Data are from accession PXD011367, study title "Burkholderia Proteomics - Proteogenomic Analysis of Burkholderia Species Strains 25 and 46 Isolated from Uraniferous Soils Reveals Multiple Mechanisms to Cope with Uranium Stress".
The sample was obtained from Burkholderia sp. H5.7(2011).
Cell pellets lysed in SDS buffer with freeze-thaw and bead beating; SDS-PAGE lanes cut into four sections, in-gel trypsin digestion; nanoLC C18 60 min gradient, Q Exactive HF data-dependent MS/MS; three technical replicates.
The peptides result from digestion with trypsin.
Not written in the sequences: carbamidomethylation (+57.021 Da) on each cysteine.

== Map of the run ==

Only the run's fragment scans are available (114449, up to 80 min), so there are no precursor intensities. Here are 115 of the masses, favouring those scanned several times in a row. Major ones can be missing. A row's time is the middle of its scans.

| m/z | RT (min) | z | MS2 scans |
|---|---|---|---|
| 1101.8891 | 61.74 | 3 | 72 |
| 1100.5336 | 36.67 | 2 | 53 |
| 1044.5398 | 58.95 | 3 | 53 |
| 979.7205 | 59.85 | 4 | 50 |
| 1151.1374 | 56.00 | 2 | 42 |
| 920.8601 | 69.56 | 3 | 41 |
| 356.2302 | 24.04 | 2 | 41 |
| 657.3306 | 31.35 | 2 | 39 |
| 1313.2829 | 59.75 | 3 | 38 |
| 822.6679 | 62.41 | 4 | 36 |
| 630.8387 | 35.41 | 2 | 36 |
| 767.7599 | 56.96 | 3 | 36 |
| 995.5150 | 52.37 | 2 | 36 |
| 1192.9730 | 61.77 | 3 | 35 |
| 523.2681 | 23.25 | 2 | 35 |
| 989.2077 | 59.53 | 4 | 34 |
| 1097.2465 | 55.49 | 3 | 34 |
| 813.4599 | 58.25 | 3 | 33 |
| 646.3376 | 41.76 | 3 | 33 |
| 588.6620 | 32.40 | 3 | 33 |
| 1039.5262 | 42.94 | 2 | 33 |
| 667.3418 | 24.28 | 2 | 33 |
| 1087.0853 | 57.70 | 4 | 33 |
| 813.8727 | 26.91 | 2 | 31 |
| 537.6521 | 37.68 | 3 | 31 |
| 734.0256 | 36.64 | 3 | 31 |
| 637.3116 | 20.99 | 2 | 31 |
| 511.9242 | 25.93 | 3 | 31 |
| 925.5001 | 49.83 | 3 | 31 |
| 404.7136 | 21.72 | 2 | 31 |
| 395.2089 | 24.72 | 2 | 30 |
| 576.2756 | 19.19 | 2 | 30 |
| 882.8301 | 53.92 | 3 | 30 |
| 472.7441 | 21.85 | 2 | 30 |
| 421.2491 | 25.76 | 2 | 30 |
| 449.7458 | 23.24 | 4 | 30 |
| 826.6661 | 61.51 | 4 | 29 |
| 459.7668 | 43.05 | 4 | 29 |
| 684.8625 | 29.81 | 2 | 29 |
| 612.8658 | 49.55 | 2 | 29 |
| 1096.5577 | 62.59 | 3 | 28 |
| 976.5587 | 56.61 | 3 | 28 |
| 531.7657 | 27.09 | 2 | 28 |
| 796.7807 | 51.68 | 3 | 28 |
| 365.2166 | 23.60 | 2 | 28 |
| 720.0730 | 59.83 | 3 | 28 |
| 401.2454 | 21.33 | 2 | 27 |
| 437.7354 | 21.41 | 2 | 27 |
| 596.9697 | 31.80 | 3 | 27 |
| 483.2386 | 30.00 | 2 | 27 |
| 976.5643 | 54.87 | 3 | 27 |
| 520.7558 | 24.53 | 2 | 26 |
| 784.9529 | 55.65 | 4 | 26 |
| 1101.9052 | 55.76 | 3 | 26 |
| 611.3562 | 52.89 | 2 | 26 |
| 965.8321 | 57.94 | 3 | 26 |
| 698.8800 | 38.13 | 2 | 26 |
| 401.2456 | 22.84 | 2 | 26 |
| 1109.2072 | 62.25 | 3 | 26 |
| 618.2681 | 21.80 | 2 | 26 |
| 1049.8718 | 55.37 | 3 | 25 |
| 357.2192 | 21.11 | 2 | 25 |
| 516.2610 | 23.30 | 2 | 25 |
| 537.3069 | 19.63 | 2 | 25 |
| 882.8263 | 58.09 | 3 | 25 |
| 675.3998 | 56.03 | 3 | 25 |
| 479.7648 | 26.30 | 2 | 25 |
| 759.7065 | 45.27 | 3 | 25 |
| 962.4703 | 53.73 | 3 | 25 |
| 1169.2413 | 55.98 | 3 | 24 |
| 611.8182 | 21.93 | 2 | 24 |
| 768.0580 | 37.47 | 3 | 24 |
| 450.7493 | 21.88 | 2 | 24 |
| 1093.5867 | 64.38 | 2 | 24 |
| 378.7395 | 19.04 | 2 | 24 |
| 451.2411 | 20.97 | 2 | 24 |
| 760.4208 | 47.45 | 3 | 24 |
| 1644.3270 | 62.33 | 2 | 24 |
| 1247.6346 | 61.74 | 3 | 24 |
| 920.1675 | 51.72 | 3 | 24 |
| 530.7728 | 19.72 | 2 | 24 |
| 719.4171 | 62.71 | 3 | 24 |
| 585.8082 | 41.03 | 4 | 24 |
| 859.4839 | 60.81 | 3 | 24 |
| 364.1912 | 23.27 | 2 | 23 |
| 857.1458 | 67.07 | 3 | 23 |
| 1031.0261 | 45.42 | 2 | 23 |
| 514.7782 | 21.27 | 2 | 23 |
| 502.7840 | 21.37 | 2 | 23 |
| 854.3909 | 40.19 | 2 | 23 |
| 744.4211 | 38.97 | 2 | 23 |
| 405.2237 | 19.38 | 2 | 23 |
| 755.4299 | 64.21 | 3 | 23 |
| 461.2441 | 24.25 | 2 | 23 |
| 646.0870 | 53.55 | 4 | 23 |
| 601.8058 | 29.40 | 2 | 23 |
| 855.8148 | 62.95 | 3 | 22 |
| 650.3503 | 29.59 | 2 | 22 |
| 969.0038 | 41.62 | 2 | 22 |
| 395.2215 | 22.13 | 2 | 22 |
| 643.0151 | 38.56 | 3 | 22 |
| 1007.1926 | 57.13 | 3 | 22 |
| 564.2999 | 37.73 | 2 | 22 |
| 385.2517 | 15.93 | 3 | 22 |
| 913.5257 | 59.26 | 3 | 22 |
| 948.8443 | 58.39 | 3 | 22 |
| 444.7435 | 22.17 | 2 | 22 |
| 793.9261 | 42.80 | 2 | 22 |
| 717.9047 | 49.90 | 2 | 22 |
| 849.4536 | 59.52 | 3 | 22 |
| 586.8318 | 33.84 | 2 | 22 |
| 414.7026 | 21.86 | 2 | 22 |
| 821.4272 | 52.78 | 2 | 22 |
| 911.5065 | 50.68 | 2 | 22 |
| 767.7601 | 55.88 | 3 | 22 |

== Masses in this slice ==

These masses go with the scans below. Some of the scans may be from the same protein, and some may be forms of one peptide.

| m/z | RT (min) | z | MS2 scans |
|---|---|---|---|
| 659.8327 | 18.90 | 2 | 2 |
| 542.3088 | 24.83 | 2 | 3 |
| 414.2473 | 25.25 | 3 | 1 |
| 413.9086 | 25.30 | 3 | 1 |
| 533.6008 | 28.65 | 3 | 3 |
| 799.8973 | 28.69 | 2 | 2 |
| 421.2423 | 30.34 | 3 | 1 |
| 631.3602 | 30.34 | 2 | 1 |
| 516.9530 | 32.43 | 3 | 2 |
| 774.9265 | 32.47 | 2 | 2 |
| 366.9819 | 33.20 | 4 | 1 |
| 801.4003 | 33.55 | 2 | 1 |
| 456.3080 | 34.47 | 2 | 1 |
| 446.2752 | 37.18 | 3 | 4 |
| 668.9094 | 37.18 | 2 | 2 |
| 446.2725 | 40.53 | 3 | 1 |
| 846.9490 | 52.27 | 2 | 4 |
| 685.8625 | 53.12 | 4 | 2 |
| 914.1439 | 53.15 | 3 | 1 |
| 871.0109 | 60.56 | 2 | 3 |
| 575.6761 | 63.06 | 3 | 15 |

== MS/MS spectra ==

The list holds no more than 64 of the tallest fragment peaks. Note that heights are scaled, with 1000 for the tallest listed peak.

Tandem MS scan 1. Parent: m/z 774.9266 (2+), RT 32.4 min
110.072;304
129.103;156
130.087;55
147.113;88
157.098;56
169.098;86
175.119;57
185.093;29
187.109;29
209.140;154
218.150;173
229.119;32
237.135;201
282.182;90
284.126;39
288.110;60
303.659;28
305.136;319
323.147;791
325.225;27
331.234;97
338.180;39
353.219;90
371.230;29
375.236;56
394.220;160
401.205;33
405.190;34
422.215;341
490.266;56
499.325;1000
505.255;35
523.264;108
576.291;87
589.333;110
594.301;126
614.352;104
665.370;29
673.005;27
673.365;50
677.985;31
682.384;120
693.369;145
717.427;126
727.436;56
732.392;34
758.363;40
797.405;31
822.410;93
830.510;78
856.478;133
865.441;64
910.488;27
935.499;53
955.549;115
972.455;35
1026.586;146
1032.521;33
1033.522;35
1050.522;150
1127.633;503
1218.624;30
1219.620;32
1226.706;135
Top hit: AQHVTAVDIDPAIAK (confidence 0.90)
Labelled peaks:
110.072;304 H immonium
129.103;156 y1-H2O
130.087;55 y1-NH3
147.113;88 y1
157.098;56 ?
169.098;86 ?
175.119;57 ?
185.093;29 ?
187.109;29 ?
209.140;154 ?
218.150;173 y2
229.119;32 ?
237.135;201 ?
282.182;90 int(PAI)
284.126;39 int(DPA)
288.110;60 ?
303.659;28 ?
305.136;319 ?
323.147;791 ?
325.225;27 ?
331.234;97 y3
338.180;39 int(HVT)
353.219;90 int(PAIA)
371.230;29 int(VTAV)
375.236;56 ?
394.220;160 ?
401.205;33 ?
405.190;34 ?
422.215;341 ?
490.266;56 ?
499.325;1000 y5
505.255;35 ?
523.264;108 ?
576.291;87 ?
589.333;110 ?
594.301;126 ?
614.352;104 y6
665.370;29 ?
673.005;27 ?
673.365;50 ?
677.985;31 ?
682.384;120 ?
693.369;145 ?
717.427;126 ?
727.436;56 y7
732.392;34 ?
758.363;40 ?
797.405;31 ?
822.410;93 b8
830.510;78 ?
856.478;133 ?
865.441;64 ?
910.488;27 ?
935.499;53 b9
955.549;115 ?
972.455;35 ?
1026.586;146 ?
1032.521;33 b10-H2O
1033.522;35 b10-H2O isotope
1050.522;150 b10
1127.633;503 ?
1218.624;30 b12
1219.620;32 b12 isotope
1226.706;135 ?
Likely co-fragmented peptide: SPDGSVEHTGDNRTGAGDGDDEVIKVDLSR (4+, m/z 775.36): 175.12 y1, 185.09 b2, 375.24 y3, 490.27 y4, 589.33 y5, 717.43 y6, 830.51 y7

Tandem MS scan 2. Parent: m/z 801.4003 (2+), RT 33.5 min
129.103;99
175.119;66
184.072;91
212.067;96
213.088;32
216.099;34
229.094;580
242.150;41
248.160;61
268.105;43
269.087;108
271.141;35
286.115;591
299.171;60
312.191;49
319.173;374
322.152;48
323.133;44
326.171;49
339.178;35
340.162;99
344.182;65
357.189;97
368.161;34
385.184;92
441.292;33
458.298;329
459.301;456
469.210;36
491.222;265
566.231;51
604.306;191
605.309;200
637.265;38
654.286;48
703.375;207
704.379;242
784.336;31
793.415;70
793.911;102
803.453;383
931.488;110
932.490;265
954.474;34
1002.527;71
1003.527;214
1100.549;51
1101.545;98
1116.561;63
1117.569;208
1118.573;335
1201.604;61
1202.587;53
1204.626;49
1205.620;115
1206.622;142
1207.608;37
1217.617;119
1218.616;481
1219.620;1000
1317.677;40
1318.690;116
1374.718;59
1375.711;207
Top hit: NNGVTNAEVVLGDGSR (confidence 0.99)
Labelled peaks:
129.103;99 ?
175.119;66 y1
184.072;91 ?
212.067;96 b2-NH3
213.088;32 ?
216.099;34 ?
229.094;580 b2
242.150;41 ?
248.160;61 ?
268.105;43 b3-H2O
269.087;108 b3-NH3
271.141;35 int(NGV)
286.115;591 b3
299.171;60 ?
312.191;49 ?
319.173;374 y3
322.152;48 ?
323.133;44 ?
326.171;49 ?
339.178;35 ?
340.162;99 ?
344.182;65 ?
357.189;97 a4
368.161;34 b4-NH3
385.184;92 b4
441.292;33 ?
458.298;329 ?
459.301;456 ?
469.210;36 b5-NH3
491.222;265 y5
566.231;51 ?
604.306;191 y6
605.309;200 ?
637.265;38 ?
654.286;48 b7-NH3
703.375;207 y7
704.379;242 ?
784.336;31 ?
793.415;70 ?
793.911;102 ?
803.453;383 ?
931.488;110 y9
932.490;265 ?
954.474;34 ?
1002.527;71 y10
1003.527;214 ?
1100.549;51 ?
1101.545;98 ?
1116.561;63 y11
1117.569;208 ?
1118.573;335 ?
1201.604;61 ?
1202.587;53 ?
1204.626;49 ?
1205.620;115 ?
1206.622;142 ?
1207.608;37 ?
1217.617;119 y12
1218.616;481 ?
1219.620;1000 ?
1317.677;40 ?
1318.690;116 ?
1374.718;59 ?
1375.711;207 ?

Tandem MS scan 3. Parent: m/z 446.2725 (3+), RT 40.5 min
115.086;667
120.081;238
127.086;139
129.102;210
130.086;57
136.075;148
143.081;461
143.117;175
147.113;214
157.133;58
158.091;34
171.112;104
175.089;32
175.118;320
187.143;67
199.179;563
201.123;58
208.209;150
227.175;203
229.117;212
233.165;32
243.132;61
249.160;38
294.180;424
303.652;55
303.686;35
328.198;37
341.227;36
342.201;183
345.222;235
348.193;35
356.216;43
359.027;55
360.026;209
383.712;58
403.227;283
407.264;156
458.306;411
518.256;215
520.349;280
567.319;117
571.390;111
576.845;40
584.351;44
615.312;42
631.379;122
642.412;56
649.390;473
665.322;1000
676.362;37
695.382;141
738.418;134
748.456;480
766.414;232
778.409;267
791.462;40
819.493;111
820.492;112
Top hit: ALRPEQAILGLR (confidence 0.99)
Labelled peaks:
115.086;667 ?
120.081;238 ?
127.086;139 ?
129.102;210 ?
130.086;57 ?
136.075;148 ?
143.081;461 ?
143.117;175 ?
147.113;214 ?
157.133;58 a2
158.091;34 y1-NH3
171.112;104 ?
175.089;32 ?
175.118;320 y1
187.143;67 ?
199.179;563 ?
201.123;58 ?
208.209;150 ?
227.175;203 ?
229.117;212 ?
233.165;32 ?
243.132;61 ?
249.160;38 ?
294.180;424 ?
303.652;55 ?
303.686;35 ?
328.198;37 y3-NH3
341.227;36 b3
342.201;183 ?
345.222;235 y3
348.193;35 b6++
356.216;43 ?
359.027;55 ?
360.026;209 ?
383.712;58 b7++
403.227;283 ?
407.264;156 ?
458.306;411 y4
518.256;215 ?
520.349;280 ?
567.319;117 b5
571.390;111 y5
576.845;40 y10++
584.351;44 ?
615.312;42 ?
631.379;122 ?
642.412;56 ?
649.390;473 ?
665.322;1000 ?
676.362;37 ?
695.382;141 b6
738.418;134 a7
748.456;480 ?
766.414;232 b7
778.409;267 ?
791.462;40 ?
819.493;111 ?
820.492;112 ?
Likely co-fragmented peptide: AAVELLFK (2+, m/z 445.77): 143.08 b2, 147.11 y1, 294.18 y2, 407.26 y3, 520.35 y4, 649.39 y5, 748.46 y6, 819.49 y7

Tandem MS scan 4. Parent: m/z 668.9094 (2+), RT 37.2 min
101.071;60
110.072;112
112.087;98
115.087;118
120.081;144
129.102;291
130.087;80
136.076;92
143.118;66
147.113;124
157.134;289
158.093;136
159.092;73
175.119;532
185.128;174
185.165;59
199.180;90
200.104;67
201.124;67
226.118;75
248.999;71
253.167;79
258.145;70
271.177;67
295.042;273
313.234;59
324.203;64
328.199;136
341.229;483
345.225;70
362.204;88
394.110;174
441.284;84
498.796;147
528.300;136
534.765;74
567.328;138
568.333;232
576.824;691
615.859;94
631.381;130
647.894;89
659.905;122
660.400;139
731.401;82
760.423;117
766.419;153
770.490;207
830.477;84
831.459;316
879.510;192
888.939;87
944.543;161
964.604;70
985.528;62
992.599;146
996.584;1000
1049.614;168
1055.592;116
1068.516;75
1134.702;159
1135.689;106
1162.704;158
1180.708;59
Same neutral mass as scan 3, in a different charge state, but 3 min earlier. The peaks in common include scan 3's b3, b5, b7, y1 and y3.
Top hit: ALRPEQAILGLR (confidence 0.99)
Labelled peaks:
101.071;60 Q immonium
110.072;112 ?
112.087;98 R-NH3 immonium
115.087;118 ?
120.081;144 ?
129.102;291 ?
130.087;80 ?
136.076;92 ?
143.118;66 ?
147.113;124 ?
157.134;289 a2
158.093;136 y1-NH3
159.092;73 ?
175.119;532 y1
185.128;174 b2
185.165;59 ?
199.180;90 ?
200.104;67 int(QA)
201.124;67 ?
226.118;75 ?
248.999;71 ?
253.167;79 ?
258.145;70 ?
271.177;67 y2-NH3
295.042;273 ?
313.234;59 a3
324.203;64 b3-NH3
328.199;136 y3-NH3
341.229;483 b3
345.225;70 y3
362.204;88 ?
394.110;174 ?
441.284;84 y4-NH3
498.796;147 y9++
528.300;136 ?
534.765;74 ?
567.328;138 b5
568.333;232 y10-NH3++
576.824;691 ?
615.859;94 ?
631.381;130 ?
647.894;89 ?
659.905;122 prec-H2O++
660.400;139 prec-NH3++
731.401;82 ?
760.423;117 ?
766.419;153 b7
770.490;207 y7
830.477;84 ?
831.459;316 ?
879.510;192 b8
888.939;87 ?
944.543;161 ?
964.604;70 ?
985.528;62 ?
992.599;146 b9
996.584;1000 y9
1049.614;168 b10
1055.592;116 ?
1068.516;75 ?
1134.702;159 a11
1135.689;106 ?
1162.704;158 b11
1180.708;59 ?

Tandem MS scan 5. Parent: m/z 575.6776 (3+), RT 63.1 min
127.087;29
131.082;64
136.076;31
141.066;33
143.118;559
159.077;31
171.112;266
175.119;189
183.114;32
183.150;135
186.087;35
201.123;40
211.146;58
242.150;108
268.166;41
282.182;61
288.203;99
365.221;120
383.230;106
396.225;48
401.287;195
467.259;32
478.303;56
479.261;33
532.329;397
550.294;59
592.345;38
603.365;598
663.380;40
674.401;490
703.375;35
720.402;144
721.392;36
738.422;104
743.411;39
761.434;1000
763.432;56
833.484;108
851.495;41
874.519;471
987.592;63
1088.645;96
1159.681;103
Top hit: GIANPLATILSAAMLLR (confidence 0.99)
Labelled peaks:
127.087;29 ?
131.082;64 int(SA-CO)
136.076;31 ?
141.066;33 int(SA-H2O)
143.118;559 a2
159.077;31 int(SA)
171.112;266 b2
175.119;189 y1
183.114;32 int(LS-H2O)
183.150;135 int(PL-CO)
186.087;35 int(AN)
201.123;40 int(LS)
211.146;58 int(PL)
242.150;108 b3
268.166;41 ?
282.182;61 int(PLA)
288.203;99 y2
365.221;120 ?
383.230;106 int(PLAT)
396.225;48 int(IANP)
401.287;195 y3
467.259;32 ?
478.303;56 ?
479.261;33 ?
532.329;397 y4
550.294;59 ?
592.345;38 ?
603.365;598 y5
663.380;40 ?
674.401;490 y6
703.375;35 ?
720.402;144 b8-H2O
721.392;36 b8-NH3
738.422;104 b8
743.411;39 ?
761.434;1000 y7
763.432;56 ?
833.484;108 b9-H2O
851.495;41 b9
874.519;471 y8
987.592;63 y9
1088.645;96 y10
1159.681;103 y11

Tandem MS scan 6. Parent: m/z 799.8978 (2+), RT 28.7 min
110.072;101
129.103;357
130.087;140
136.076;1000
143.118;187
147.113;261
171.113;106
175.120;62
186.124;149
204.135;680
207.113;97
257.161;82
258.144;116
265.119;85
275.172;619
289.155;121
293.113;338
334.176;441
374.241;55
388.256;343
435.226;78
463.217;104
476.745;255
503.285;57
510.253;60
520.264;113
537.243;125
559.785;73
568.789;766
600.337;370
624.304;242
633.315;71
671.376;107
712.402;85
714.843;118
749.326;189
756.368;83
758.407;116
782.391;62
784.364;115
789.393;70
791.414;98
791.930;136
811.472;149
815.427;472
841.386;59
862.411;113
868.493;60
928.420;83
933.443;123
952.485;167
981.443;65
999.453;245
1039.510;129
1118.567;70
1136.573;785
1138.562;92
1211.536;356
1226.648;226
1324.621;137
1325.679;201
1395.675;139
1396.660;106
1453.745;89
Top hit: GLYEPSHGSAPDIAGK (confidence 0.99)
Labelled peaks:
110.072;101 H immonium
129.103;357 y1-H2O
130.087;140 y1-NH3
136.076;1000 Y immonium
143.118;187 a2
147.113;261 y1
171.113;106 b2
175.120;62 ?
186.124;149 y2-H2O
204.135;680 y2
207.113;97 ?
257.161;82 y3-H2O
258.144;116 y3-NH3
265.119;85 int(YE-CO)
275.172;619 y3
289.155;121 ?
293.113;338 int(YE)
334.176;441 b3
374.241;55 ?
388.256;343 y4
435.226;78 a4
463.217;104 b4
476.745;255 y10++
503.285;57 y5
510.253;60 ?
520.264;113 y11++
537.243;125 int(PSHGSA)
559.785;73 y12-H2O++
568.789;766 y12++
600.337;370 y6
624.304;242 y13-H2O++
633.315;71 y13++
671.376;107 y7
712.402;85 ?
714.843;118 y14++
749.326;189 ?
756.368;83 a7
758.407;116 y8
782.391;62 ?
784.364;115 b7
789.393;70 ?
791.414;98 ?
791.930;136 ?
811.472;149 ?
815.427;472 y9
841.386;59 b8
862.411;113 ?
868.493;60 ?
928.420;83 b9
933.443;123 ?
952.485;167 y10
981.443;65 b10-H2O
999.453;245 b10
1039.510;129 y11
1118.567;70 y12-H2O
1136.573;785 y12
1138.562;92 ?
1211.536;356 b12
1226.648;226 ?
1324.621;137 b13
1325.679;201 ?
1395.675;139 ?
1396.660;106 ?
1453.745;89 ?
Likely co-fragmented peptide: RVEVEVVGTQEVQK (2+, m/z 800.44): 374.24 y3, 712.40 b6, 811.47 b7, 868.49 b8, 1226.65 b11

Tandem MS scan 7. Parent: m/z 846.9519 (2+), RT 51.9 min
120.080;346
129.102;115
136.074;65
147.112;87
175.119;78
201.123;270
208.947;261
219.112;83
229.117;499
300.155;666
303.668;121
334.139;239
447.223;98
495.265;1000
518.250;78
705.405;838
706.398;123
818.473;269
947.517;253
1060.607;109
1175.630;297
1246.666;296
Top hit: DLAFADLELPLPGGHK (confidence 0.99)
Labelled peaks:
120.080;346 F immonium
129.102;115 y1-H2O
136.074;65 ?
147.112;87 y1
175.119;78 ?
201.123;270 a2
208.947;261 ?
219.112;83 int(AF)
229.117;499 b2
300.155;666 b3
303.668;121 ?
334.139;239 int(FAD)
447.223;98 b4
495.265;1000 y5
518.250;78 b5
705.405;838 y7
706.398;123 ?
818.473;269 y8
947.517;253 y9
1060.607;109 y10
1175.630;297 y11
1246.666;296 y12

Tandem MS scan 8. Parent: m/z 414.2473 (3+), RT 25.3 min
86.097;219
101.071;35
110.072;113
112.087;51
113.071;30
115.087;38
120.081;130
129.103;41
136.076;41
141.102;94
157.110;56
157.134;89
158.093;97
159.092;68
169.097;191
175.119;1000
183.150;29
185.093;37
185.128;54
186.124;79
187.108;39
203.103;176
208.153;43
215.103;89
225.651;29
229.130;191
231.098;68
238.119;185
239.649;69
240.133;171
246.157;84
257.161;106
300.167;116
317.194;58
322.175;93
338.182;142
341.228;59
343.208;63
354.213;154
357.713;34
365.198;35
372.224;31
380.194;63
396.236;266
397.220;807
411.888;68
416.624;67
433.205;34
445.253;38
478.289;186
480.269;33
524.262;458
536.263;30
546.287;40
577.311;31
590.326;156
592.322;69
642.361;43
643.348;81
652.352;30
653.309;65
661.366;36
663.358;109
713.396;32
Top hit: RIAHVAFQAAR with an M+1 precursor (confidence 0.90)
Labelled peaks:
86.097;219 L/I immonium
101.071;35 Q immonium
110.072;113 H immonium
112.087;51 R-NH3 immonium
113.071;30 ?
115.087;38 ?
120.081;130 F immonium
129.103;41 ?
136.076;41 ?
141.102;94 ?
157.110;56 y1-H2O
157.134;89 ?
158.093;97 y1-NH3
159.092;68 ?
169.097;191 ?
175.119;1000 y1
183.150;29 ?
185.093;37 ?
185.128;54 ?
186.124;79 ?
187.108;39 ?
203.103;176 ?
208.153;43 ?
215.103;89 ?
225.651;29 ?
229.130;191 y2-NH3
231.098;68 ?
238.119;185 ?
239.649;69 b4++
240.133;171 ?
246.157;84 y2
257.161;106 ?
300.167;116 y3-NH3
317.194;58 y3
322.175;93 ?
338.182;142 ?
341.228;59 b3
343.208;63 ?
354.213;154 ?
357.713;34 ?
365.198;35 ?
372.224;31 ?
380.194;63 ?
396.236;266 ?
397.220;807 ?
411.888;68 ?
416.624;67 ?
433.205;34 ?
445.253;38 y4
478.289;186 b4
480.269;33 ?
524.262;458 ?
536.263;30 ?
546.287;40 ?
577.311;31 ?
590.326;156 ?
592.322;69 y5
642.361;43 ?
643.348;81 ?
652.352;30 ?
653.309;65 ?
661.366;36 ?
663.358;109 y6
713.396;32 ?

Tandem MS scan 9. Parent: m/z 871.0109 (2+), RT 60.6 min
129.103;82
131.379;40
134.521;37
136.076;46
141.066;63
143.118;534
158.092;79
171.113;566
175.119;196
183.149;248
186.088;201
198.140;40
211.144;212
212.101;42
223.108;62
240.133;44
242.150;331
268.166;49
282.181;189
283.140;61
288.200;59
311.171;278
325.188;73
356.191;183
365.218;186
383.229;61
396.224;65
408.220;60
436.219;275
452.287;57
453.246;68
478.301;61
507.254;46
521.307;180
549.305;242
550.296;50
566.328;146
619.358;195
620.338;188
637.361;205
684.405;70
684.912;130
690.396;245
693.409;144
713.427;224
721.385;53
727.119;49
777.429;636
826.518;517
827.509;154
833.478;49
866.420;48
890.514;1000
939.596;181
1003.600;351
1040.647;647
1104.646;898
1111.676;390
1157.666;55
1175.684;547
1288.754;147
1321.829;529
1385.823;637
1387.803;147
Against scan 5, the neutral mass is about 16.00 Da heavier. The peaks in common include scan 5's b2, b3, y1 and y2. Moved by the same mass: scan 5's y5 to 619.36, y6 to 690.40, y7 to 777.43, y8 to 890.51, y9 to 1003.60.
Top hit: GIANPLATILSAAM(ox)LLR (confidence 0.99)
Labelled peaks:
129.103;82 ?
131.379;40 ?
134.521;37 ?
136.076;46 ?
141.066;63 ?
143.118;534 a2
158.092;79 y1-NH3
171.113;566 b2
175.119;196 y1
183.149;248 int(PL-CO)
186.088;201 int(AN)
198.140;40 ?
211.144;212 int(PL)
212.101;42 int(NP)
223.108;62 ?
240.133;44 ?
242.150;331 b3
268.166;49 ?
282.181;189 int(PLA)
283.140;61 int(ANP)
288.200;59 y2
311.171;278 ?
325.188;73 int(NPL)
356.191;183 b4
365.218;186 ?
383.229;61 int(PLAT)
396.224;65 int(IANP)
408.220;60 ?
436.219;275 b5-NH3
452.287;57 ?
453.246;68 b5
478.301;61 ?
507.254;46 ?
521.307;180 ?
549.305;242 b6-NH3
550.296;50 ?
566.328;146 b6
619.358;195 y5
620.338;188 b7-NH3
637.361;205 b7
684.405;70 y13-H2O++
684.912;130 ?
690.396;245 y6
693.409;144 y13++
713.427;224 y7-CH4SO
721.385;53 b8-NH3
727.119;49 ?
777.429;636 y7
826.518;517 y8-CH4SO
827.509;154 ?
833.478;49 b9-H2O
866.420;48 ?
890.514;1000 y8
939.596;181 y9-CH4SO
1003.600;351 y9
1040.647;647 y10-CH4SO
1104.646;898 y10
1111.676;390 y11-CH4SO
1157.666;55 y11-H2O
1175.684;547 y11
1288.754;147 y12
1321.829;529 ?
1385.823;637 y13
1387.803;147 ?

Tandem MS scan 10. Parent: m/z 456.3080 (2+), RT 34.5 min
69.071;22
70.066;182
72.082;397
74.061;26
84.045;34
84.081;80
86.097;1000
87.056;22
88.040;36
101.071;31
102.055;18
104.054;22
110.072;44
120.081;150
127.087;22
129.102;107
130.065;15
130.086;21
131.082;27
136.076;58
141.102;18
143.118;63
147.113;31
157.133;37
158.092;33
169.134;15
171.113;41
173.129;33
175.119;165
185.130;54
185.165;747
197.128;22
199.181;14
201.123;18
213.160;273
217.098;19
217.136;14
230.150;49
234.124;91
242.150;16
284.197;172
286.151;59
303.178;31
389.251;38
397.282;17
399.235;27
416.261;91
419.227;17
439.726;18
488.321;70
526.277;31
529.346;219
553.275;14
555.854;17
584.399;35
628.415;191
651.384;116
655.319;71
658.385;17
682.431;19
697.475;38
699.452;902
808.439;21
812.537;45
Top hit: VIAVLIQR (confidence 0.99)
Labelled peaks:
69.071;22 ?
70.066;182 ?
72.082;397 V immonium
74.061;26 ?
84.045;34 Q-NH3 immonium
84.081;80 ?
86.097;1000 L/I immonium
87.056;22 ?
88.040;36 ?
101.071;31 Q immonium
102.055;18 ?
104.054;22 ?
110.072;44 ?
120.081;150 ?
127.087;22 ?
129.102;107 ?
130.065;15 ?
130.086;21 ?
131.082;27 ?
136.076;58 ?
141.102;18 ?
143.118;63 int(AV-CO)
147.113;31 ?
157.133;37 int(IA-CO)
158.092;33 y1-NH3
169.134;15 ?
171.113;41 int(AV)
173.129;33 ?
175.119;165 y1
185.130;54 int(IA)
185.165;747 a2
197.128;22 ?
199.181;14 ?
201.123;18 ?
213.160;273 b2
217.098;19 ?
217.136;14 ?
230.150;49 ?
234.124;91 ?
242.150;16 int(IQ)
284.197;172 b3
286.151;59 y2-NH3
303.178;31 y2
389.251;38 ?
397.282;17 int(IAVL)
399.235;27 y3-NH3
416.261;91 y3
419.227;17 ?
439.726;18 ?
488.321;70 ?
526.277;31 ?
529.346;219 y4
553.275;14 ?
555.854;17 ?
584.399;35 ?
628.415;191 y5
651.384;116 ?
655.319;71 ?
658.385;17 ?
682.431;19 y6-NH3
697.475;38 ?
699.452;902 y6
808.439;21 ?
812.537;45 y7

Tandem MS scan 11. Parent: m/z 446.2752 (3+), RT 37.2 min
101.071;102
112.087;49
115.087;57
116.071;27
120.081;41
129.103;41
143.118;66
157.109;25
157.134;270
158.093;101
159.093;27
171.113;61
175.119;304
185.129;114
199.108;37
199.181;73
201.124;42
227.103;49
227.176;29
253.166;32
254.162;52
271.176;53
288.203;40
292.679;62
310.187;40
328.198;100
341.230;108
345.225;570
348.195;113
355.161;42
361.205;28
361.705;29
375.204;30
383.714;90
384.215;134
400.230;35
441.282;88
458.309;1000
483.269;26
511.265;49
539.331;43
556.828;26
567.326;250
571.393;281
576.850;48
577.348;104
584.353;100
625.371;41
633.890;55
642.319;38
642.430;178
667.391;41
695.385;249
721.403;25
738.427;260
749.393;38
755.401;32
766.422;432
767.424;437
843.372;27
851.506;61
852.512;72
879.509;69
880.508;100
The same neutral mass as scan 4, in a different charge state and at about the same time. Shared peaks include that scan's b2, b3, b5, b7, b8, y1 and y3.
Top hit: ALRPEQAILGLR (confidence 0.99)
Labelled peaks:
101.071;102 Q immonium
112.087;49 R-NH3 immonium
115.087;57 ?
116.071;27 ?
120.081;41 ?
129.103;41 ?
143.118;66 int(LG-CO)
157.109;25 y1-H2O
157.134;270 a2
158.093;101 y1-NH3
159.093;27 ?
171.113;61 int(LG)
175.119;304 y1
185.129;114 b2
199.108;37 int(PE-CO)
199.181;73 int(IL-CO)
201.124;42 ?
227.103;49 int(PE)
227.176;29 int(IL)
253.166;32 ?
254.162;52 int(RP)
271.176;53 y2-NH3
288.203;40 y2
292.679;62 ?
310.187;40 ?
328.198;100 y3-NH3
341.230;108 b3
345.225;570 y3
348.195;113 b6++
355.161;42 int(PEQ)
361.205;28 ?
361.705;29 ?
375.204;30 b7-NH3++
383.714;90 b7++
384.215;134 ?
400.230;35 ?
441.282;88 y4-NH3
458.309;1000 y4
483.269;26 ?
511.265;49 int(RPEQ)
539.331;43 a5
556.828;26 ?
567.326;250 b5
571.393;281 y5
576.850;48 y10++
577.348;104 ?
584.353;100 ?
625.371;41 ?
633.890;55 ?
642.319;38 ?
642.430;178 y6
667.391;41 a6
695.385;249 b6
721.403;25 ?
738.427;260 a7
749.393;38 b7-NH3
755.401;32 ?
766.422;432 b7
767.424;437 ?
843.372;27 ?
851.506;61 a8
852.512;72 ?
879.509;69 b8
880.508;100 ?

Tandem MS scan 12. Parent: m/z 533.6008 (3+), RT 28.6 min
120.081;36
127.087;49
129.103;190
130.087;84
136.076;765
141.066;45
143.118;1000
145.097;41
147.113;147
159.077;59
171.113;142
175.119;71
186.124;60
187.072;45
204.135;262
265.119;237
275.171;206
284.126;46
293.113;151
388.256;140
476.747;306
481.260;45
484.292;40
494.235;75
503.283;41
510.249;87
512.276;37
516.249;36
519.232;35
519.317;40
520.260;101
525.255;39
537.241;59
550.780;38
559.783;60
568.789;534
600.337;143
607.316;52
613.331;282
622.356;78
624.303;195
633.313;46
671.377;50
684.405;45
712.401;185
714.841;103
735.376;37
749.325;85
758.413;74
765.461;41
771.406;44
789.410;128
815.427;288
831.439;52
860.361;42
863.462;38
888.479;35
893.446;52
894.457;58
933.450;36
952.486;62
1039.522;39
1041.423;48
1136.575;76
Same neutral mass as scan 6, in a different charge state and at about the same time. Recurring here: scan 6's y10, y10++, y11, y11++, y12, y12++, y13++ and y14++.
Top hit: GLYEPSHGSAPDIAGK (confidence 0.99)
Labelled peaks:
120.081;36 ?
127.087;49 ?
129.103;190 y1-H2O
130.087;84 y1-NH3
136.076;765 Y immonium
141.066;45 int(SA-H2O)
143.118;1000 a2
145.097;41 ?
147.113;147 y1
159.077;59 int(SA)
171.113;142 b2
175.119;71 ?
186.124;60 y2-H2O
187.072;45 ?
204.135;262 y2
265.119;237 int(YE-CO)
275.171;206 y3
284.126;46 int(APD)
293.113;151 int(YE)
388.256;140 y4
476.747;306 y10++
481.260;45 ?
484.292;40 ?
494.235;75 ?
503.283;41 y5
510.249;87 ?
512.276;37 ?
516.249;36 ?
519.232;35 ?
519.317;40 ?
520.260;101 y11++
525.255;39 ?
537.241;59 int(PSHGSA)
550.780;38 ?
559.783;60 y12-H2O++
568.789;534 y12++
600.337;143 y6
607.316;52 ?
613.331;282 ?
622.356;78 ?
624.303;195 y13-H2O++
633.313;46 y13++
671.377;50 y7
684.405;45 ?
712.401;185 ?
714.841;103 y14++
735.376;37 ?
749.325;85 ?
758.413;74 y8
765.461;41 ?
771.406;44 ?
789.410;128 ?
815.427;288 y9
831.439;52 ?
860.361;42 ?
863.462;38 ?
888.479;35 ?
893.446;52 ?
894.457;58 ?
933.450;36 ?
952.486;62 y10
1039.522;39 y11
1041.423;48 ?
1136.575;76 y12
Likely co-fragmented peptide: RVEVEVVGTQEVQK (3+, m/z 533.96): 484.29 b4, 613.33 b5, 712.40 b6, 789.41 y7, 888.48 y8

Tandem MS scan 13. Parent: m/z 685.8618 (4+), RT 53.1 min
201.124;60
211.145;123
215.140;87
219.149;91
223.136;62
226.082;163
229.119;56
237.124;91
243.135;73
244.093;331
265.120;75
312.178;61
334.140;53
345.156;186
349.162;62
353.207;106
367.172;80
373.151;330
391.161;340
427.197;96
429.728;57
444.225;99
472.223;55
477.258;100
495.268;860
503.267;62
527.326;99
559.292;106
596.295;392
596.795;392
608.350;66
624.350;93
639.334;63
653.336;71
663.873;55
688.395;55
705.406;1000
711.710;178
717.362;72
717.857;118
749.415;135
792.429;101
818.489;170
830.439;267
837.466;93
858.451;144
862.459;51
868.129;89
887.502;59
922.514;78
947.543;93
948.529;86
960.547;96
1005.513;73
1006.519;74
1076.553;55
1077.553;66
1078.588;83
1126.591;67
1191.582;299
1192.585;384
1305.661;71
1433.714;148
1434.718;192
Relative to scan 7, the neutral mass is about 1047.53 Da heavier. Recurring here: that scan's y5, y7 and y8.
Top hit: ENFVPAAYRDLAFADLELPLPGGHK (confidence 0.90)
Labelled peaks:
201.124;60 ?
211.145;123 ?
215.140;87 ?
219.149;91 ?
223.136;62 ?
226.082;163 b2-H2O
229.119;56 ?
237.124;91 ?
243.135;73 ?
244.093;331 b2
265.120;75 ?
312.178;61 ?
334.140;53 int(FAD)
345.156;186 ?
349.162;62 int(PGGH)
353.207;106 y7++
367.172;80 ?
373.151;330 b3-H2O
391.161;340 b3
427.197;96 ?
429.728;57 ?
444.225;99 ?
472.223;55 b4-H2O
477.258;100 ?
495.268;860 y5
503.267;62 ?
527.326;99 ?
559.292;106 ?
596.295;392 ?
596.795;392 ?
608.350;66 y6
624.350;93 ?
639.334;63 ?
653.336;71 ?
663.873;55 ?
688.395;55 ?
705.406;1000 y7
711.710;178 ?
717.362;72 ?
717.857;118 ?
749.415;135 ?
792.429;101 ?
818.489;170 y8
830.439;267 ?
837.466;93 ?
858.451;144 ?
862.459;51 ?
868.129;89 ?
887.502;59 ?
922.514;78 ?
947.543;93 y9
948.529;86 ?
960.547;96 ?
1005.513;73 ?
1006.519;74 ?
1076.553;55 ?
1077.553;66 ?
1078.588;83 ?
1126.591;67 ?
1191.582;299 ?
1192.585;384 ?
1305.661;71 ?
1433.714;148 ?
1434.718;192 ?

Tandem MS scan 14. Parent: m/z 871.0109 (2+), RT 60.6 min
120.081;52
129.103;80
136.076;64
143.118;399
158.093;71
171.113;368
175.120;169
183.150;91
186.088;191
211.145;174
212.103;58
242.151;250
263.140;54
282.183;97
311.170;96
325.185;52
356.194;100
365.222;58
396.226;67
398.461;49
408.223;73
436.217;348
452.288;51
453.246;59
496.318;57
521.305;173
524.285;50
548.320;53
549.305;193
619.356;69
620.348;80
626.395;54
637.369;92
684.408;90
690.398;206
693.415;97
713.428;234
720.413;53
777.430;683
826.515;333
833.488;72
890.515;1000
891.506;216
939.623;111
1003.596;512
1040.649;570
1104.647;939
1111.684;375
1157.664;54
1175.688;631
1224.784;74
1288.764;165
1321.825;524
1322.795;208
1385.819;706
Same precursor as scan 9 and at about the same time. Shared peaks include that scan's y7, y8, y9, y10, y11, y12, y13 and y13++.
Top hit: GIANPLATILSAAM(ox)LLR (confidence 0.99)
Labelled peaks:
120.081;52 ?
129.103;80 ?
136.076;64 ?
143.118;399 a2
158.093;71 y1-NH3
171.113;368 b2
175.120;169 y1
183.150;91 int(PL-CO)
186.088;191 int(AN)
211.145;174 int(PL)
212.103;58 int(NP)
242.151;250 b3
263.140;54 ?
282.183;97 int(PLA)
311.170;96 ?
325.185;52 ?
356.194;100 b4
365.222;58 ?
396.226;67 int(IANP)
398.461;49 ?
408.223;73 ?
436.217;348 b5-NH3
452.288;51 ?
453.246;59 b5
496.318;57 int(PLATI)
521.305;173 ?
524.285;50 ?
548.320;53 y4
549.305;193 b6-NH3
619.356;69 y5
620.348;80 b7-NH3
626.395;54 ?
637.369;92 b7
684.408;90 y13-H2O++
690.398;206 y6
693.415;97 y13++
713.428;234 y7-CH4SO
720.413;53 b8-H2O
777.430;683 y7
826.515;333 y8-CH4SO
833.488;72 b9-H2O
890.515;1000 y8
891.506;216 ?
939.623;111 ?
1003.596;512 y9
1040.649;570 y10-CH4SO
1104.647;939 y10
1111.684;375 y11-CH4SO
1157.664;54 y11-H2O
1175.688;631 y11
1224.784;74 ?
1288.764;165 y12
1321.825;524 y13-CH4SO
1322.795;208 ?
1385.819;706 y13

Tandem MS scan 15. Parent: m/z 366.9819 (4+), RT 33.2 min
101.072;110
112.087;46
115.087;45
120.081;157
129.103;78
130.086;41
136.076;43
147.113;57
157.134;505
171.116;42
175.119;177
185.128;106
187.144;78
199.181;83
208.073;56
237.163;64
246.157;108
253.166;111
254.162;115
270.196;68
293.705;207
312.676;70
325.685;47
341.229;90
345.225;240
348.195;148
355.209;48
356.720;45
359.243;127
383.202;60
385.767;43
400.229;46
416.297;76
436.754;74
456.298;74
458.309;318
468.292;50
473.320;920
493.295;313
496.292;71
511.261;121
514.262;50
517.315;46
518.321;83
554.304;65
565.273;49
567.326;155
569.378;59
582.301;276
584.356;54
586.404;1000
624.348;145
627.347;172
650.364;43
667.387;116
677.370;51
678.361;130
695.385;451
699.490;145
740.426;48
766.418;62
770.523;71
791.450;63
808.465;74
Compared with scan 4, the neutral mass is about 128.09 Da heavier. Shared peaks include scan 4's b2, b3, b5 and b7. Shifted by that mass: scan 4's y3 to 473.32 (y4 here).
Top hit: ALRPEQAILGLRK (confidence 0.99)
Labelled peaks:
101.072;110 Q immonium
112.087;46 R-NH3 immonium
115.087;45 ?
120.081;157 ?
129.103;78 y1-H2O
130.086;41 y1-NH3
136.076;43 ?
147.113;57 y1
157.134;505 a2
171.116;42 b3++
175.119;177 ?
185.128;106 b2
187.144;78 ?
199.181;83 ?
208.073;56 ?
237.163;64 y4++
246.157;108 ?
253.166;111 ?
254.162;115 int(RP)
270.196;68 ?
293.705;207 y5++
312.676;70 ?
325.685;47 ?
341.229;90 b3
345.225;240 ?
348.195;148 b6++
355.209;48 ?
356.720;45 ?
359.243;127 ?
383.202;60 int(RPE)
385.767;43 y7++
400.229;46 ?
416.297;76 y3
436.754;74 ?
456.298;74 y4-NH3
458.309;318 ?
468.292;50 ?
473.320;920 y4
493.295;313 ?
496.292;71 int(LRPE)
511.261;121 int(RPEQ)
514.262;50 ?
517.315;46 ?
518.321;83 ?
554.304;65 ?
565.273;49 ?
567.326;155 b5
569.378;59 y5-NH3
582.301;276 ?
584.356;54 ?
586.404;1000 y5
624.348;145 ?
627.347;172 ?
650.364;43 ?
667.387;116 a6
677.370;51 b6-H2O
678.361;130 b6-NH3
695.385;451 b6
699.490;145 y6
740.426;48 ?
766.418;62 b7
770.523;71 y7
791.450;63 ?
808.465;74 ?

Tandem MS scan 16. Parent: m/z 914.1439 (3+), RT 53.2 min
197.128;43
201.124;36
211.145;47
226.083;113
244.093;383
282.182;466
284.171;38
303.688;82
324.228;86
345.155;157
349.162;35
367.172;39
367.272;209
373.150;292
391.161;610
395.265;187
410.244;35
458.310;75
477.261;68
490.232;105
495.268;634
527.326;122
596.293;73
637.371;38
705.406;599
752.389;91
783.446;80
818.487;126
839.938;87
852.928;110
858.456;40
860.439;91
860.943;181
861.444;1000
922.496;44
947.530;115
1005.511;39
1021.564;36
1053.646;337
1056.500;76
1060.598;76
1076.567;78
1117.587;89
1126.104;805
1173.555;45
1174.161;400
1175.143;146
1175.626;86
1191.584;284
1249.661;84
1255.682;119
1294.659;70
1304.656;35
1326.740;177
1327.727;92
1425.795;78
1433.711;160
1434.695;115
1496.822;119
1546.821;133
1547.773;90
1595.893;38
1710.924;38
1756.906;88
The same neutral mass as scan 13, in a different charge state and at about the same time. Recurring here: scan 13's b2, b3, y5, y7, y8 and y9.
Top hit: ENFVPAAYRDLAFADLELPLPGGHK (confidence 0.90)
Labelled peaks:
197.128;43 ?
201.124;36 ?
211.145;47 ?
226.083;113 b2-H2O
244.093;383 b2
282.182;466 ?
284.171;38 y2
303.688;82 ?
324.228;86 int(LPL)
345.155;157 ?
349.162;35 int(PGGH)
367.172;39 ?
367.272;209 ?
373.150;292 b3-H2O
391.161;610 b3
395.265;187 ?
410.244;35 ?
458.310;75 ?
477.261;68 ?
490.232;105 b4
495.268;634 y5
527.326;122 ?
596.293;73 ?
637.371;38 ?
705.406;599 y7
752.389;91 ?
783.446;80 ?
818.487;126 y8
839.938;87 ?
852.928;110 ?
858.456;40 ?
860.439;91 ?
860.943;181 ?
861.444;1000 ?
922.496;44 ?
947.530;115 y9
1005.511;39 ?
1021.564;36 ?
1053.646;337 ?
1056.500;76 ?
1060.598;76 ?
1076.567;78 ?
1117.587;89 y21-NH3++
1126.104;805 y21++
1173.555;45 ?
1174.161;400 ?
1175.143;146 ?
1175.626;86 ?
1191.584;284 ?
1249.661;84 ?
1255.682;119 ?
1294.659;70 ?
1304.656;35 ?
1326.740;177 ?
1327.727;92 ?
1425.795;78 ?
1433.711;160 ?
1434.695;115 ?
1496.822;119 ?
1546.821;133 ?
1547.773;90 b14-H2O
1595.893;38 ?
1710.924;38 ?
1756.906;88 ?

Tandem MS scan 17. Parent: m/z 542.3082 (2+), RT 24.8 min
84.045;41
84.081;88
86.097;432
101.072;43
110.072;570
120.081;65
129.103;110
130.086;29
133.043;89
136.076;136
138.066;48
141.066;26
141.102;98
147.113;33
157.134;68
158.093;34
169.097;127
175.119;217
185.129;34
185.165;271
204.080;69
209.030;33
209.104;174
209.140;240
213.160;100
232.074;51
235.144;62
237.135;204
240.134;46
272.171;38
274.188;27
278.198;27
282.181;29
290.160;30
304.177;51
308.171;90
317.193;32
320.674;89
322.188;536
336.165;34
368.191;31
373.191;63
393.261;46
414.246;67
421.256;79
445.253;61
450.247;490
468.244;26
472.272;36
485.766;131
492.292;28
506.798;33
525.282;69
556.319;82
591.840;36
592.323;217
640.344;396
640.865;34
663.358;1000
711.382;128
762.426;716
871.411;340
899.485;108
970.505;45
Top hit: IAHVAFQAAR (confidence 0.99)
Labelled peaks:
84.045;41 Q-NH3 immonium
84.081;88 ?
86.097;432 L/I immonium
101.072;43 Q immonium
110.072;570 H immonium
120.081;65 F immonium
129.103;110 ?
130.086;29 ?
133.043;89 ?
136.076;136 ?
138.066;48 ?
141.066;26 ?
141.102;98 ?
147.113;33 ?
157.134;68 a2
158.093;34 y1-NH3
169.097;127 ?
175.119;217 y1
185.129;34 b2
185.165;271 ?
204.080;69 ?
209.030;33 ?
209.104;174 int(AH)
209.140;240 int(HV-CO)
213.160;100 ?
232.074;51 ?
235.144;62 ?
237.135;204 int(HV)
240.134;46 ?
272.171;38 ?
274.188;27 ?
278.198;27 ?
282.181;29 ?
290.160;30 ?
304.177;51 b3-H2O
308.171;90 int(AHV)
317.193;32 y3
320.674;89 ?
322.188;536 b3
336.165;34 ?
368.191;31 ?
373.191;63 ?
393.261;46 a4
414.246;67 ?
421.256;79 b4
445.253;61 y4
450.247;490 y8++
468.244;26 ?
472.272;36 ?
485.766;131 y9++
492.292;28 b5
506.798;33 ?
525.282;69 ?
556.319;82 ?
591.840;36 ?
592.323;217 y5
640.344;396 ?
640.865;34 ?
663.358;1000 y6
711.382;128 ?
762.426;716 y7
871.411;340 ?
899.485;108 y8
970.505;45 ?

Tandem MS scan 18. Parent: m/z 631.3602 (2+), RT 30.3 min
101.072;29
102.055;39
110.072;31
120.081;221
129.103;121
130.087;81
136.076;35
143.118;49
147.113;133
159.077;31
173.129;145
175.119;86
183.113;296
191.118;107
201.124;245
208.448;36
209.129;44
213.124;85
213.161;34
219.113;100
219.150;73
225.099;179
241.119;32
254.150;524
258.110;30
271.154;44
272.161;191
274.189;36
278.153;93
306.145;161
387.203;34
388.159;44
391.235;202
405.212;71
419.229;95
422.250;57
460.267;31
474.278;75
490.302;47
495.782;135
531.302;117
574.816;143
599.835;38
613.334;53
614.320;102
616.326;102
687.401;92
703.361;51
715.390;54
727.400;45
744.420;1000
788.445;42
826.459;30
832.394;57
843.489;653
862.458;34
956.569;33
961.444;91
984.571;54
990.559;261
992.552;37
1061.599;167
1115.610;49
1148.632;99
Top hit: LSAFVGGRPVMK (confidence 0.99)
Labelled peaks:
101.072;29 ?
102.055;39 ?
110.072;31 ?
120.081;221 F immonium
129.103;121 y1-H2O
130.087;81 y1-NH3
136.076;35 ?
143.118;49 ?
147.113;133 y1
159.077;31 int(SA)
173.129;145 a2
175.119;86 ?
183.113;296 b2-H2O
191.118;107 int(AF-CO)
201.124;245 b2
208.448;36 ?
209.129;44 ?
213.124;85 ?
213.161;34 ?
219.113;100 int(AF)
219.150;73 ?
225.099;179 ?
241.119;32 ?
254.150;524 b3-H2O
258.110;30 ?
271.154;44 int(GGR)
272.161;191 b3
274.189;36 ?
278.153;93 y2
306.145;161 int(SAF)
387.203;34 ?
388.159;44 ?
391.235;202 a4
405.212;71 int(SAFV)
419.229;95 b4
422.250;57 y8++
460.267;31 ?
474.278;75 y4
490.302;47 ?
495.782;135 y9++
531.302;117 y10++
574.816;143 y11++
599.835;38 ?
613.334;53 ?
614.320;102 ?
616.326;102 ?
687.401;92 y6
703.361;51 ?
715.390;54 ?
727.400;45 y7-NH3
744.420;1000 y7
788.445;42 b8
826.459;30 y8-NH3
832.394;57 ?
843.489;653 y8
862.458;34 ?
956.569;33 a10
961.444;91 ?
984.571;54 b10
990.559;261 y9
992.552;37 ?
1061.599;167 y10
1115.610;49 b11
1148.632;99 y11

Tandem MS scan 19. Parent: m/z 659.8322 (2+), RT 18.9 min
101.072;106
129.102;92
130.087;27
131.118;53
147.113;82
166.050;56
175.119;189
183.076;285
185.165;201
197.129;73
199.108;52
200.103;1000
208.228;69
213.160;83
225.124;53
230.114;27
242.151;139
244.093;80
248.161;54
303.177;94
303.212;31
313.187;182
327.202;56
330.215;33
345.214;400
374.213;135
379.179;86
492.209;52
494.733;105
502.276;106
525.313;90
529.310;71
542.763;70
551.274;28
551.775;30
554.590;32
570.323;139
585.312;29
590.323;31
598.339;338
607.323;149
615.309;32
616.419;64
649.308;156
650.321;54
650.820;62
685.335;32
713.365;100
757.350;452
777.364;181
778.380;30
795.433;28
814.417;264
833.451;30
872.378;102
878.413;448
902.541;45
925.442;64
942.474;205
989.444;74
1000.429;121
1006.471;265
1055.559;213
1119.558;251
Top hit: AQLQTQM(ox)QAQR (confidence 0.99)
Labelled peaks:
101.072;106 Q immonium
129.102;92 ?
130.087;27 ?
131.118;53 ?
147.113;82 ?
166.050;56 ?
175.119;189 y1
183.076;285 b2-NH3
185.165;201 ?
197.129;73 ?
199.108;52 ?
200.103;1000 b2
208.228;69 ?
213.160;83 ?
225.124;53 ?
230.114;27 int(QT)
242.151;139 int(QL)
244.093;80 ?
248.161;54 ?
303.177;94 y2
303.212;31 ?
313.187;182 b3
327.202;56 ?
330.215;33 ?
345.214;400 ?
374.213;135 y3
379.179;86 ?
492.209;52 ?
494.733;105 y8-H2O++
502.276;106 y4
525.313;90 ?
529.310;71 ?
542.763;70 ?
551.274;28 y9-H2O++
551.775;30 y9-H2O++ isotope
554.590;32 ?
570.323;139 ?
585.312;29 y5-CH4SO
590.323;31 ?
598.339;338 ?
607.323;149 ?
615.309;32 y10-H2O++
616.419;64 ?
649.308;156 y5
650.321;54 ?
650.820;62 prec-H2O++
685.335;32 ?
713.365;100 y6-CH4SO
757.350;452 ?
777.364;181 y6
778.380;30 ?
795.433;28 ?
814.417;264 y7-CH4SO
833.451;30 ?
872.378;102 ?
878.413;448 y7
902.541;45 ?
925.442;64 ?
942.474;205 y8-CH4SO
989.444;74 y8-NH3
1000.429;121 ?
1006.471;265 y8
1055.559;213 y9-CH4SO
1119.558;251 y9

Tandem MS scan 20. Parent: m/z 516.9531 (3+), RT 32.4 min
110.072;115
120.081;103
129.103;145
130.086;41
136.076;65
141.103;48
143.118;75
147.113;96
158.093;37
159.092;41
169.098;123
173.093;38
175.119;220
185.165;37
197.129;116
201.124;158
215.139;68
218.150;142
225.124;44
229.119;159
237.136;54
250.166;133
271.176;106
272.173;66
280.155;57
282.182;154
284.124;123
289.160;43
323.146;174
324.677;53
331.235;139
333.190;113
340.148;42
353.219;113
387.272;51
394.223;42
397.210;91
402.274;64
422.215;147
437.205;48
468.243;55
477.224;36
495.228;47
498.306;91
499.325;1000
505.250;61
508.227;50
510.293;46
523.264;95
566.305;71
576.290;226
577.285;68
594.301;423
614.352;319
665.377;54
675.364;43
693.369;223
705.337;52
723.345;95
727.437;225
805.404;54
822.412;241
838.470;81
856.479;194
The same neutral mass as scan 1, at another charge and at about the same time. Recurring here: scan 1's b8, y1, y2, y3, y5, y6 and y7.
Top hit: AQHVTAVDIDPAIAK (confidence 0.95)
Labelled peaks:
110.072;115 H immonium
120.081;103 ?
129.103;145 y1-H2O
130.086;41 y1-NH3
136.076;65 ?
141.103;48 ?
143.118;75 ?
147.113;96 y1
158.093;37 ?
159.092;41 ?
169.098;123 ?
173.093;38 ?
175.119;220 ?
185.165;37 ?
197.129;116 ?
201.124;158 y2-NH3
215.139;68 ?
218.150;142 y2
225.124;44 ?
229.119;159 ?
237.136;54 ?
250.166;133 y5++
271.176;106 ?
272.173;66 ?
280.155;57 ?
282.182;154 int(PAI)
284.124;123 int(DPA)
289.160;43 ?
323.146;174 ?
324.677;53 ?
331.235;139 y3
333.190;113 ?
340.148;42 ?
353.219;113 int(PAIA)
387.272;51 ?
394.223;42 ?
397.210;91 int(IDPA)
402.274;64 y4
422.215;147 ?
437.205;48 ?
468.243;55 ?
477.224;36 ?
495.228;47 ?
498.306;91 ?
499.325;1000 y5
505.250;61 ?
508.227;50 ?
510.293;46 ?
523.264;95 ?
566.305;71 ?
576.290;226 ?
577.285;68 ?
594.301;423 ?
614.352;319 y6
665.377;54 ?
675.364;43 ?
693.369;223 ?
705.337;52 ?
723.345;95 ?
727.437;225 y7
805.404;54 ?
822.412;241 b8
838.470;81 ?
856.479;194 ?

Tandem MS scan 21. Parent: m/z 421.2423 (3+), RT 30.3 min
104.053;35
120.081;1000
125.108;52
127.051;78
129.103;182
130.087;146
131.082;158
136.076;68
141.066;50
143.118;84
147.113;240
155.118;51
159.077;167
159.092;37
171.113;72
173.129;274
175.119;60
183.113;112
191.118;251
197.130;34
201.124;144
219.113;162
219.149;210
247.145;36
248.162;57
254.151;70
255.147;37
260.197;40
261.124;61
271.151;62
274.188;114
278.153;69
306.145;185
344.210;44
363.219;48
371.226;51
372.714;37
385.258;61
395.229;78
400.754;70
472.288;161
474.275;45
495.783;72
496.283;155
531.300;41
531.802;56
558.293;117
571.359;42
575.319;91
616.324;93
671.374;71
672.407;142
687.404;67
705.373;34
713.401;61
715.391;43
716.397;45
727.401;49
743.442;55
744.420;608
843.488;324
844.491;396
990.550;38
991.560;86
The same neutral mass as scan 18, at another charge and at about the same time. Shared peaks include scan 18's y2, y4, y6, y7, y8, y9, y9++ and y10++.
Top hit: LSAFVGGRPVMK (confidence 0.99)
Labelled peaks:
104.053;35 M immonium
120.081;1000 F immonium
125.108;52 ?
127.051;78 ?
129.103;182 y1-H2O
130.087;146 y1-NH3
131.082;158 int(SA-CO)
136.076;68 ?
141.066;50 int(SA-H2O)
143.118;84 ?
147.113;240 y1
155.118;51 ?
159.077;167 int(SA)
159.092;37 ?
171.113;72 ?
173.129;274 a2
175.119;60 ?
183.113;112 b2-H2O
191.118;251 int(AF-CO)
197.130;34 int(PV)
201.124;144 b2
219.113;162 int(AF)
219.149;210 int(FV-CO)
247.145;36 int(FV)
248.162;57 ?
254.151;70 b3-H2O
255.147;37 ?
260.197;40 ?
261.124;61 y2-NH3
271.151;62 int(GGR)
274.188;114 ?
278.153;69 y2
306.145;185 int(SAF)
344.210;44 ?
363.219;48 ?
371.226;51 ?
372.714;37 y7++
385.258;61 ?
395.229;78 ?
400.754;70 ?
472.288;161 ?
474.275;45 y4
495.783;72 y9++
496.283;155 ?
531.300;41 y10++
531.802;56 ?
558.293;117 ?
571.359;42 ?
575.319;91 b6
616.324;93 ?
671.374;71 ?
672.407;142 ?
687.404;67 y6
705.373;34 ?
713.401;61 ?
715.391;43 ?
716.397;45 ?
727.401;49 ?
743.442;55 ?
744.420;608 y7
843.488;324 y8
844.491;396 ?
990.550;38 y9
991.560;86 ?
Likely co-fragmented peptide: VATVSLPR (2+, m/z 421.76): 171.11 b2, 175.12 y1, 371.23 b4, 385.26 y3, 472.29 y4, 571.36 y5, 672.41 y6, 743.44 y7

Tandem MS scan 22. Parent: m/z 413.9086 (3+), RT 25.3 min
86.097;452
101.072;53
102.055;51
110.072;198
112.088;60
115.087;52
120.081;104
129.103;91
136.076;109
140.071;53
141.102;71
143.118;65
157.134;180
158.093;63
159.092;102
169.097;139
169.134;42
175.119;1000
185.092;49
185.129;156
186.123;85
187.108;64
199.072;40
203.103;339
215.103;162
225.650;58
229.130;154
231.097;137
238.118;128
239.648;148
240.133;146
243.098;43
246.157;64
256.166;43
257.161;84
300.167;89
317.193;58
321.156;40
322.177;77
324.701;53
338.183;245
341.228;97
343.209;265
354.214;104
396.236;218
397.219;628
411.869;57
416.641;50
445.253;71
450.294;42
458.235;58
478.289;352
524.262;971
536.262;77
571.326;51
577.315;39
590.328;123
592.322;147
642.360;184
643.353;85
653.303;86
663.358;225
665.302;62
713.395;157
Relative to scan 17, the neutral mass is about 156.10 Da heavier. Recurring here: scan 17's y1, y3, y4, y5 and y6. Shifted by that mass: scan 17's b2 to 341.23 (b3 here), b3 to 478.29 (b4 here).
Top hit: RIAHVAFQAAR (confidence 0.99)
Labelled peaks:
86.097;452 L/I immonium
101.072;53 Q immonium
102.055;51 ?
110.072;198 H immonium
112.088;60 R-NH3 immonium
115.087;52 ?
120.081;104 F immonium
129.103;91 ?
136.076;109 ?
140.071;53 ?
141.102;71 ?
143.118;65 ?
157.134;180 ?
158.093;63 y1-NH3
159.092;102 ?
169.097;139 ?
169.134;42 ?
175.119;1000 y1
185.092;49 ?
185.129;156 ?
186.123;85 ?
187.108;64 ?
199.072;40 ?
203.103;339 ?
215.103;162 ?
225.650;58 ?
229.130;154 y2-NH3
231.097;137 ?
238.118;128 ?
239.648;148 b4++
240.133;146 ?
243.098;43 ?
246.157;64 y2
256.166;43 ?
257.161;84 ?
300.167;89 y3-NH3
317.193;58 y3
321.156;40 ?
322.177;77 ?
324.701;53 b6++
338.183;245 ?
341.228;97 b3
343.209;265 ?
354.214;104 ?
396.236;218 ?
397.219;628 ?
411.869;57 ?
416.641;50 ?
445.253;71 y4
450.294;42 a4
458.235;58 ?
478.289;352 b4
524.262;971 ?
536.262;77 ?
571.326;51 ?
577.315;39 ?
590.328;123 ?
592.322;147 y5
642.360;184 ?
643.353;85 ?
653.303;86 ?
663.358;225 y6
665.302;62 ?
713.395;157 ?

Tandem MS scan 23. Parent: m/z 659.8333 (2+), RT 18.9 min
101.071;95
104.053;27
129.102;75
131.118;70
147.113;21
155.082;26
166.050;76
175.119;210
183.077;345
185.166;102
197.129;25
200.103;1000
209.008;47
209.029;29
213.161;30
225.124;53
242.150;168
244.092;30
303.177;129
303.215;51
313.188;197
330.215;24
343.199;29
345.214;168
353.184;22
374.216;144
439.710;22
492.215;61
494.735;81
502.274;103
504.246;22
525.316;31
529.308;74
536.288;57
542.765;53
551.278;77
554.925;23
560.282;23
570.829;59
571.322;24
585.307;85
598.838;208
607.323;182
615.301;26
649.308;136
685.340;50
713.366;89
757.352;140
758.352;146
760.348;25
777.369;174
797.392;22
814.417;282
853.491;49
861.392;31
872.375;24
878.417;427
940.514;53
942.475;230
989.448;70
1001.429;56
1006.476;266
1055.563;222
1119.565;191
The same precursor as scan 19 and at about the same time. Shared peaks include that scan's y2, y3, y4, y5, y6, y7, y8 and y9.
Top hit: AQLQTQM(ox)QAQR (confidence 0.99)
Labelled peaks:
101.071;95 Q immonium
104.053;27 M immonium
129.102;75 ?
131.118;70 ?
147.113;21 ?
155.082;26 ?
166.050;76 ?
175.119;210 y1
183.077;345 b2-NH3
185.166;102 ?
197.129;25 ?
200.103;1000 b2
209.008;47 ?
209.029;29 ?
213.161;30 ?
225.124;53 ?
242.150;168 int(QL)
244.092;30 ?
303.177;129 y2
303.215;51 ?
313.188;197 b3
330.215;24 ?
343.199;29 int(LQT)
345.214;168 ?
353.184;22 ?
374.216;144 y3
439.710;22 y7++
492.215;61 ?
494.735;81 y8-H2O++
502.274;103 y4
504.246;22 ?
525.316;31 ?
529.308;74 ?
536.288;57 ?
542.765;53 ?
551.278;77 y9-H2O++
554.925;23 ?
560.282;23 y9++
570.829;59 ?
571.322;24 ?
585.307;85 y5-CH4SO
598.838;208 ?
607.323;182 ?
615.301;26 ?
649.308;136 y5
685.340;50 ?
713.366;89 y6-CH4SO
757.352;140 ?
758.352;146 ?
760.348;25 y6-NH3
777.369;174 y6
797.392;22 ?
814.417;282 y7-CH4SO
853.491;49 ?
861.392;31 y7-NH3
872.375;24 ?
878.417;427 y7
940.514;53 ?
942.475;230 y8-CH4SO
989.448;70 y8-NH3
1001.429;56 ?
1006.476;266 y8
1055.563;222 y9-CH4SO
1119.565;191 y9

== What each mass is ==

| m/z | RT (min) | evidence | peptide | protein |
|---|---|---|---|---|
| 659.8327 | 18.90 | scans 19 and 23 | AQLQTQM(ox)QAQR | Probable periplasmic serine endoprotease DegP-like (A0A1R1JCE7) |
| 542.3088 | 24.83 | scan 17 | IAHVAFQAAR | leuB |
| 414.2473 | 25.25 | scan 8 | RIAHVAFQAAR with an M+1 precursor | leuB |
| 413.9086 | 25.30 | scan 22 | RIAHVAFQAAR | leuB |
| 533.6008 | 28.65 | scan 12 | GLYEPSHGSAPDIAGK | leuB |
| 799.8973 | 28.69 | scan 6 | GLYEPSHGSAPDIAGK | leuB |
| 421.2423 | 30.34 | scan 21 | LSAFVGGRPVMK | Protein-L-isoaspartate O-methyltransferase (A0A117XNQ5) |
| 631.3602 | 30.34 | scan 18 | LSAFVGGRPVMK | Protein-L-isoaspartate O-methyltransferase (A0A117XNQ5) |
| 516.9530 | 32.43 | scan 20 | AQHVTAVDIDPAIAK | Protein-L-isoaspartate O-methyltransferase (A0A117XNQ5) |
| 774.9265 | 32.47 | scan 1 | AQHVTAVDIDPAIAK | Protein-L-isoaspartate O-methyltransferase (A0A117XNQ5) |
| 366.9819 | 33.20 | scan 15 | ALRPEQAILGLRK | leuB |
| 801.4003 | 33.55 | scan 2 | NNGVTNAEVVLGDGSR | Protein-L-isoaspartate O-methyltransferase (A0A117XNQ5) |
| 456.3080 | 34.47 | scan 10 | VIAVLIQR | Probable periplasmic serine endoprotease DegP-like (A0A1R1JCE7) |
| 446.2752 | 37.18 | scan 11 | ALRPEQAILGLR | leuB |
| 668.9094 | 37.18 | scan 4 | ALRPEQAILGLR | leuB |
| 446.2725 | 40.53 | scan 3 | ALRPEQAILGLR | leuB |
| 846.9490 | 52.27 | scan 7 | DLAFADLELPLPGGHK | Protein-L-isoaspartate O-methyltransferase (A0A117XNQ5) |
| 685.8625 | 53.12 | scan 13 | ENFVPAAYRDLAFADLELPLPGGHK | Protein-L-isoaspartate O-methyltransferase (A0A117XNQ5) |
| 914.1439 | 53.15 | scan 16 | ENFVPAAYRDLAFADLELPLPGGHK | Protein-L-isoaspartate O-methyltransferase (A0A117XNQ5) |
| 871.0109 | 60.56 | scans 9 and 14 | GIANPLATILSAAM(ox)LLR | leuB |
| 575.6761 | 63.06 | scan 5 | GIANPLATILSAAMLLR | leuB |

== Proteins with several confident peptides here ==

- Scans 1, 2, 7, 13, 16, 18, 20 and 21: 5 peptides of Protein-L-isoaspartate O-methyltransferase (WI38_06490, A0A117XNQ5, Burkholderia ubonensis). These scans cover residues 35-59, 99-113, 121-136 and 170-181 of its 217 residues.
- Scans 3, 4, 5, 6, 8, 9, 11, 12, 14, 15, 17 and 22: 6 peptides of 3-isopropylmalate dehydrogenase (leuB, A0A1R1JJ01, Burkholderia ubonensis). These scans cover residues 79-91, 169-179 and 273-305 of its 357 residues.
- Scans 10, 19 and 23: 2 peptides of Probable periplasmic serine endoprotease DegP-like (BW685_12200, A0A1R1JCE7, Burkholderia ubonensis). These scans cover residues 283-293 and 486-493 of its 505 residues.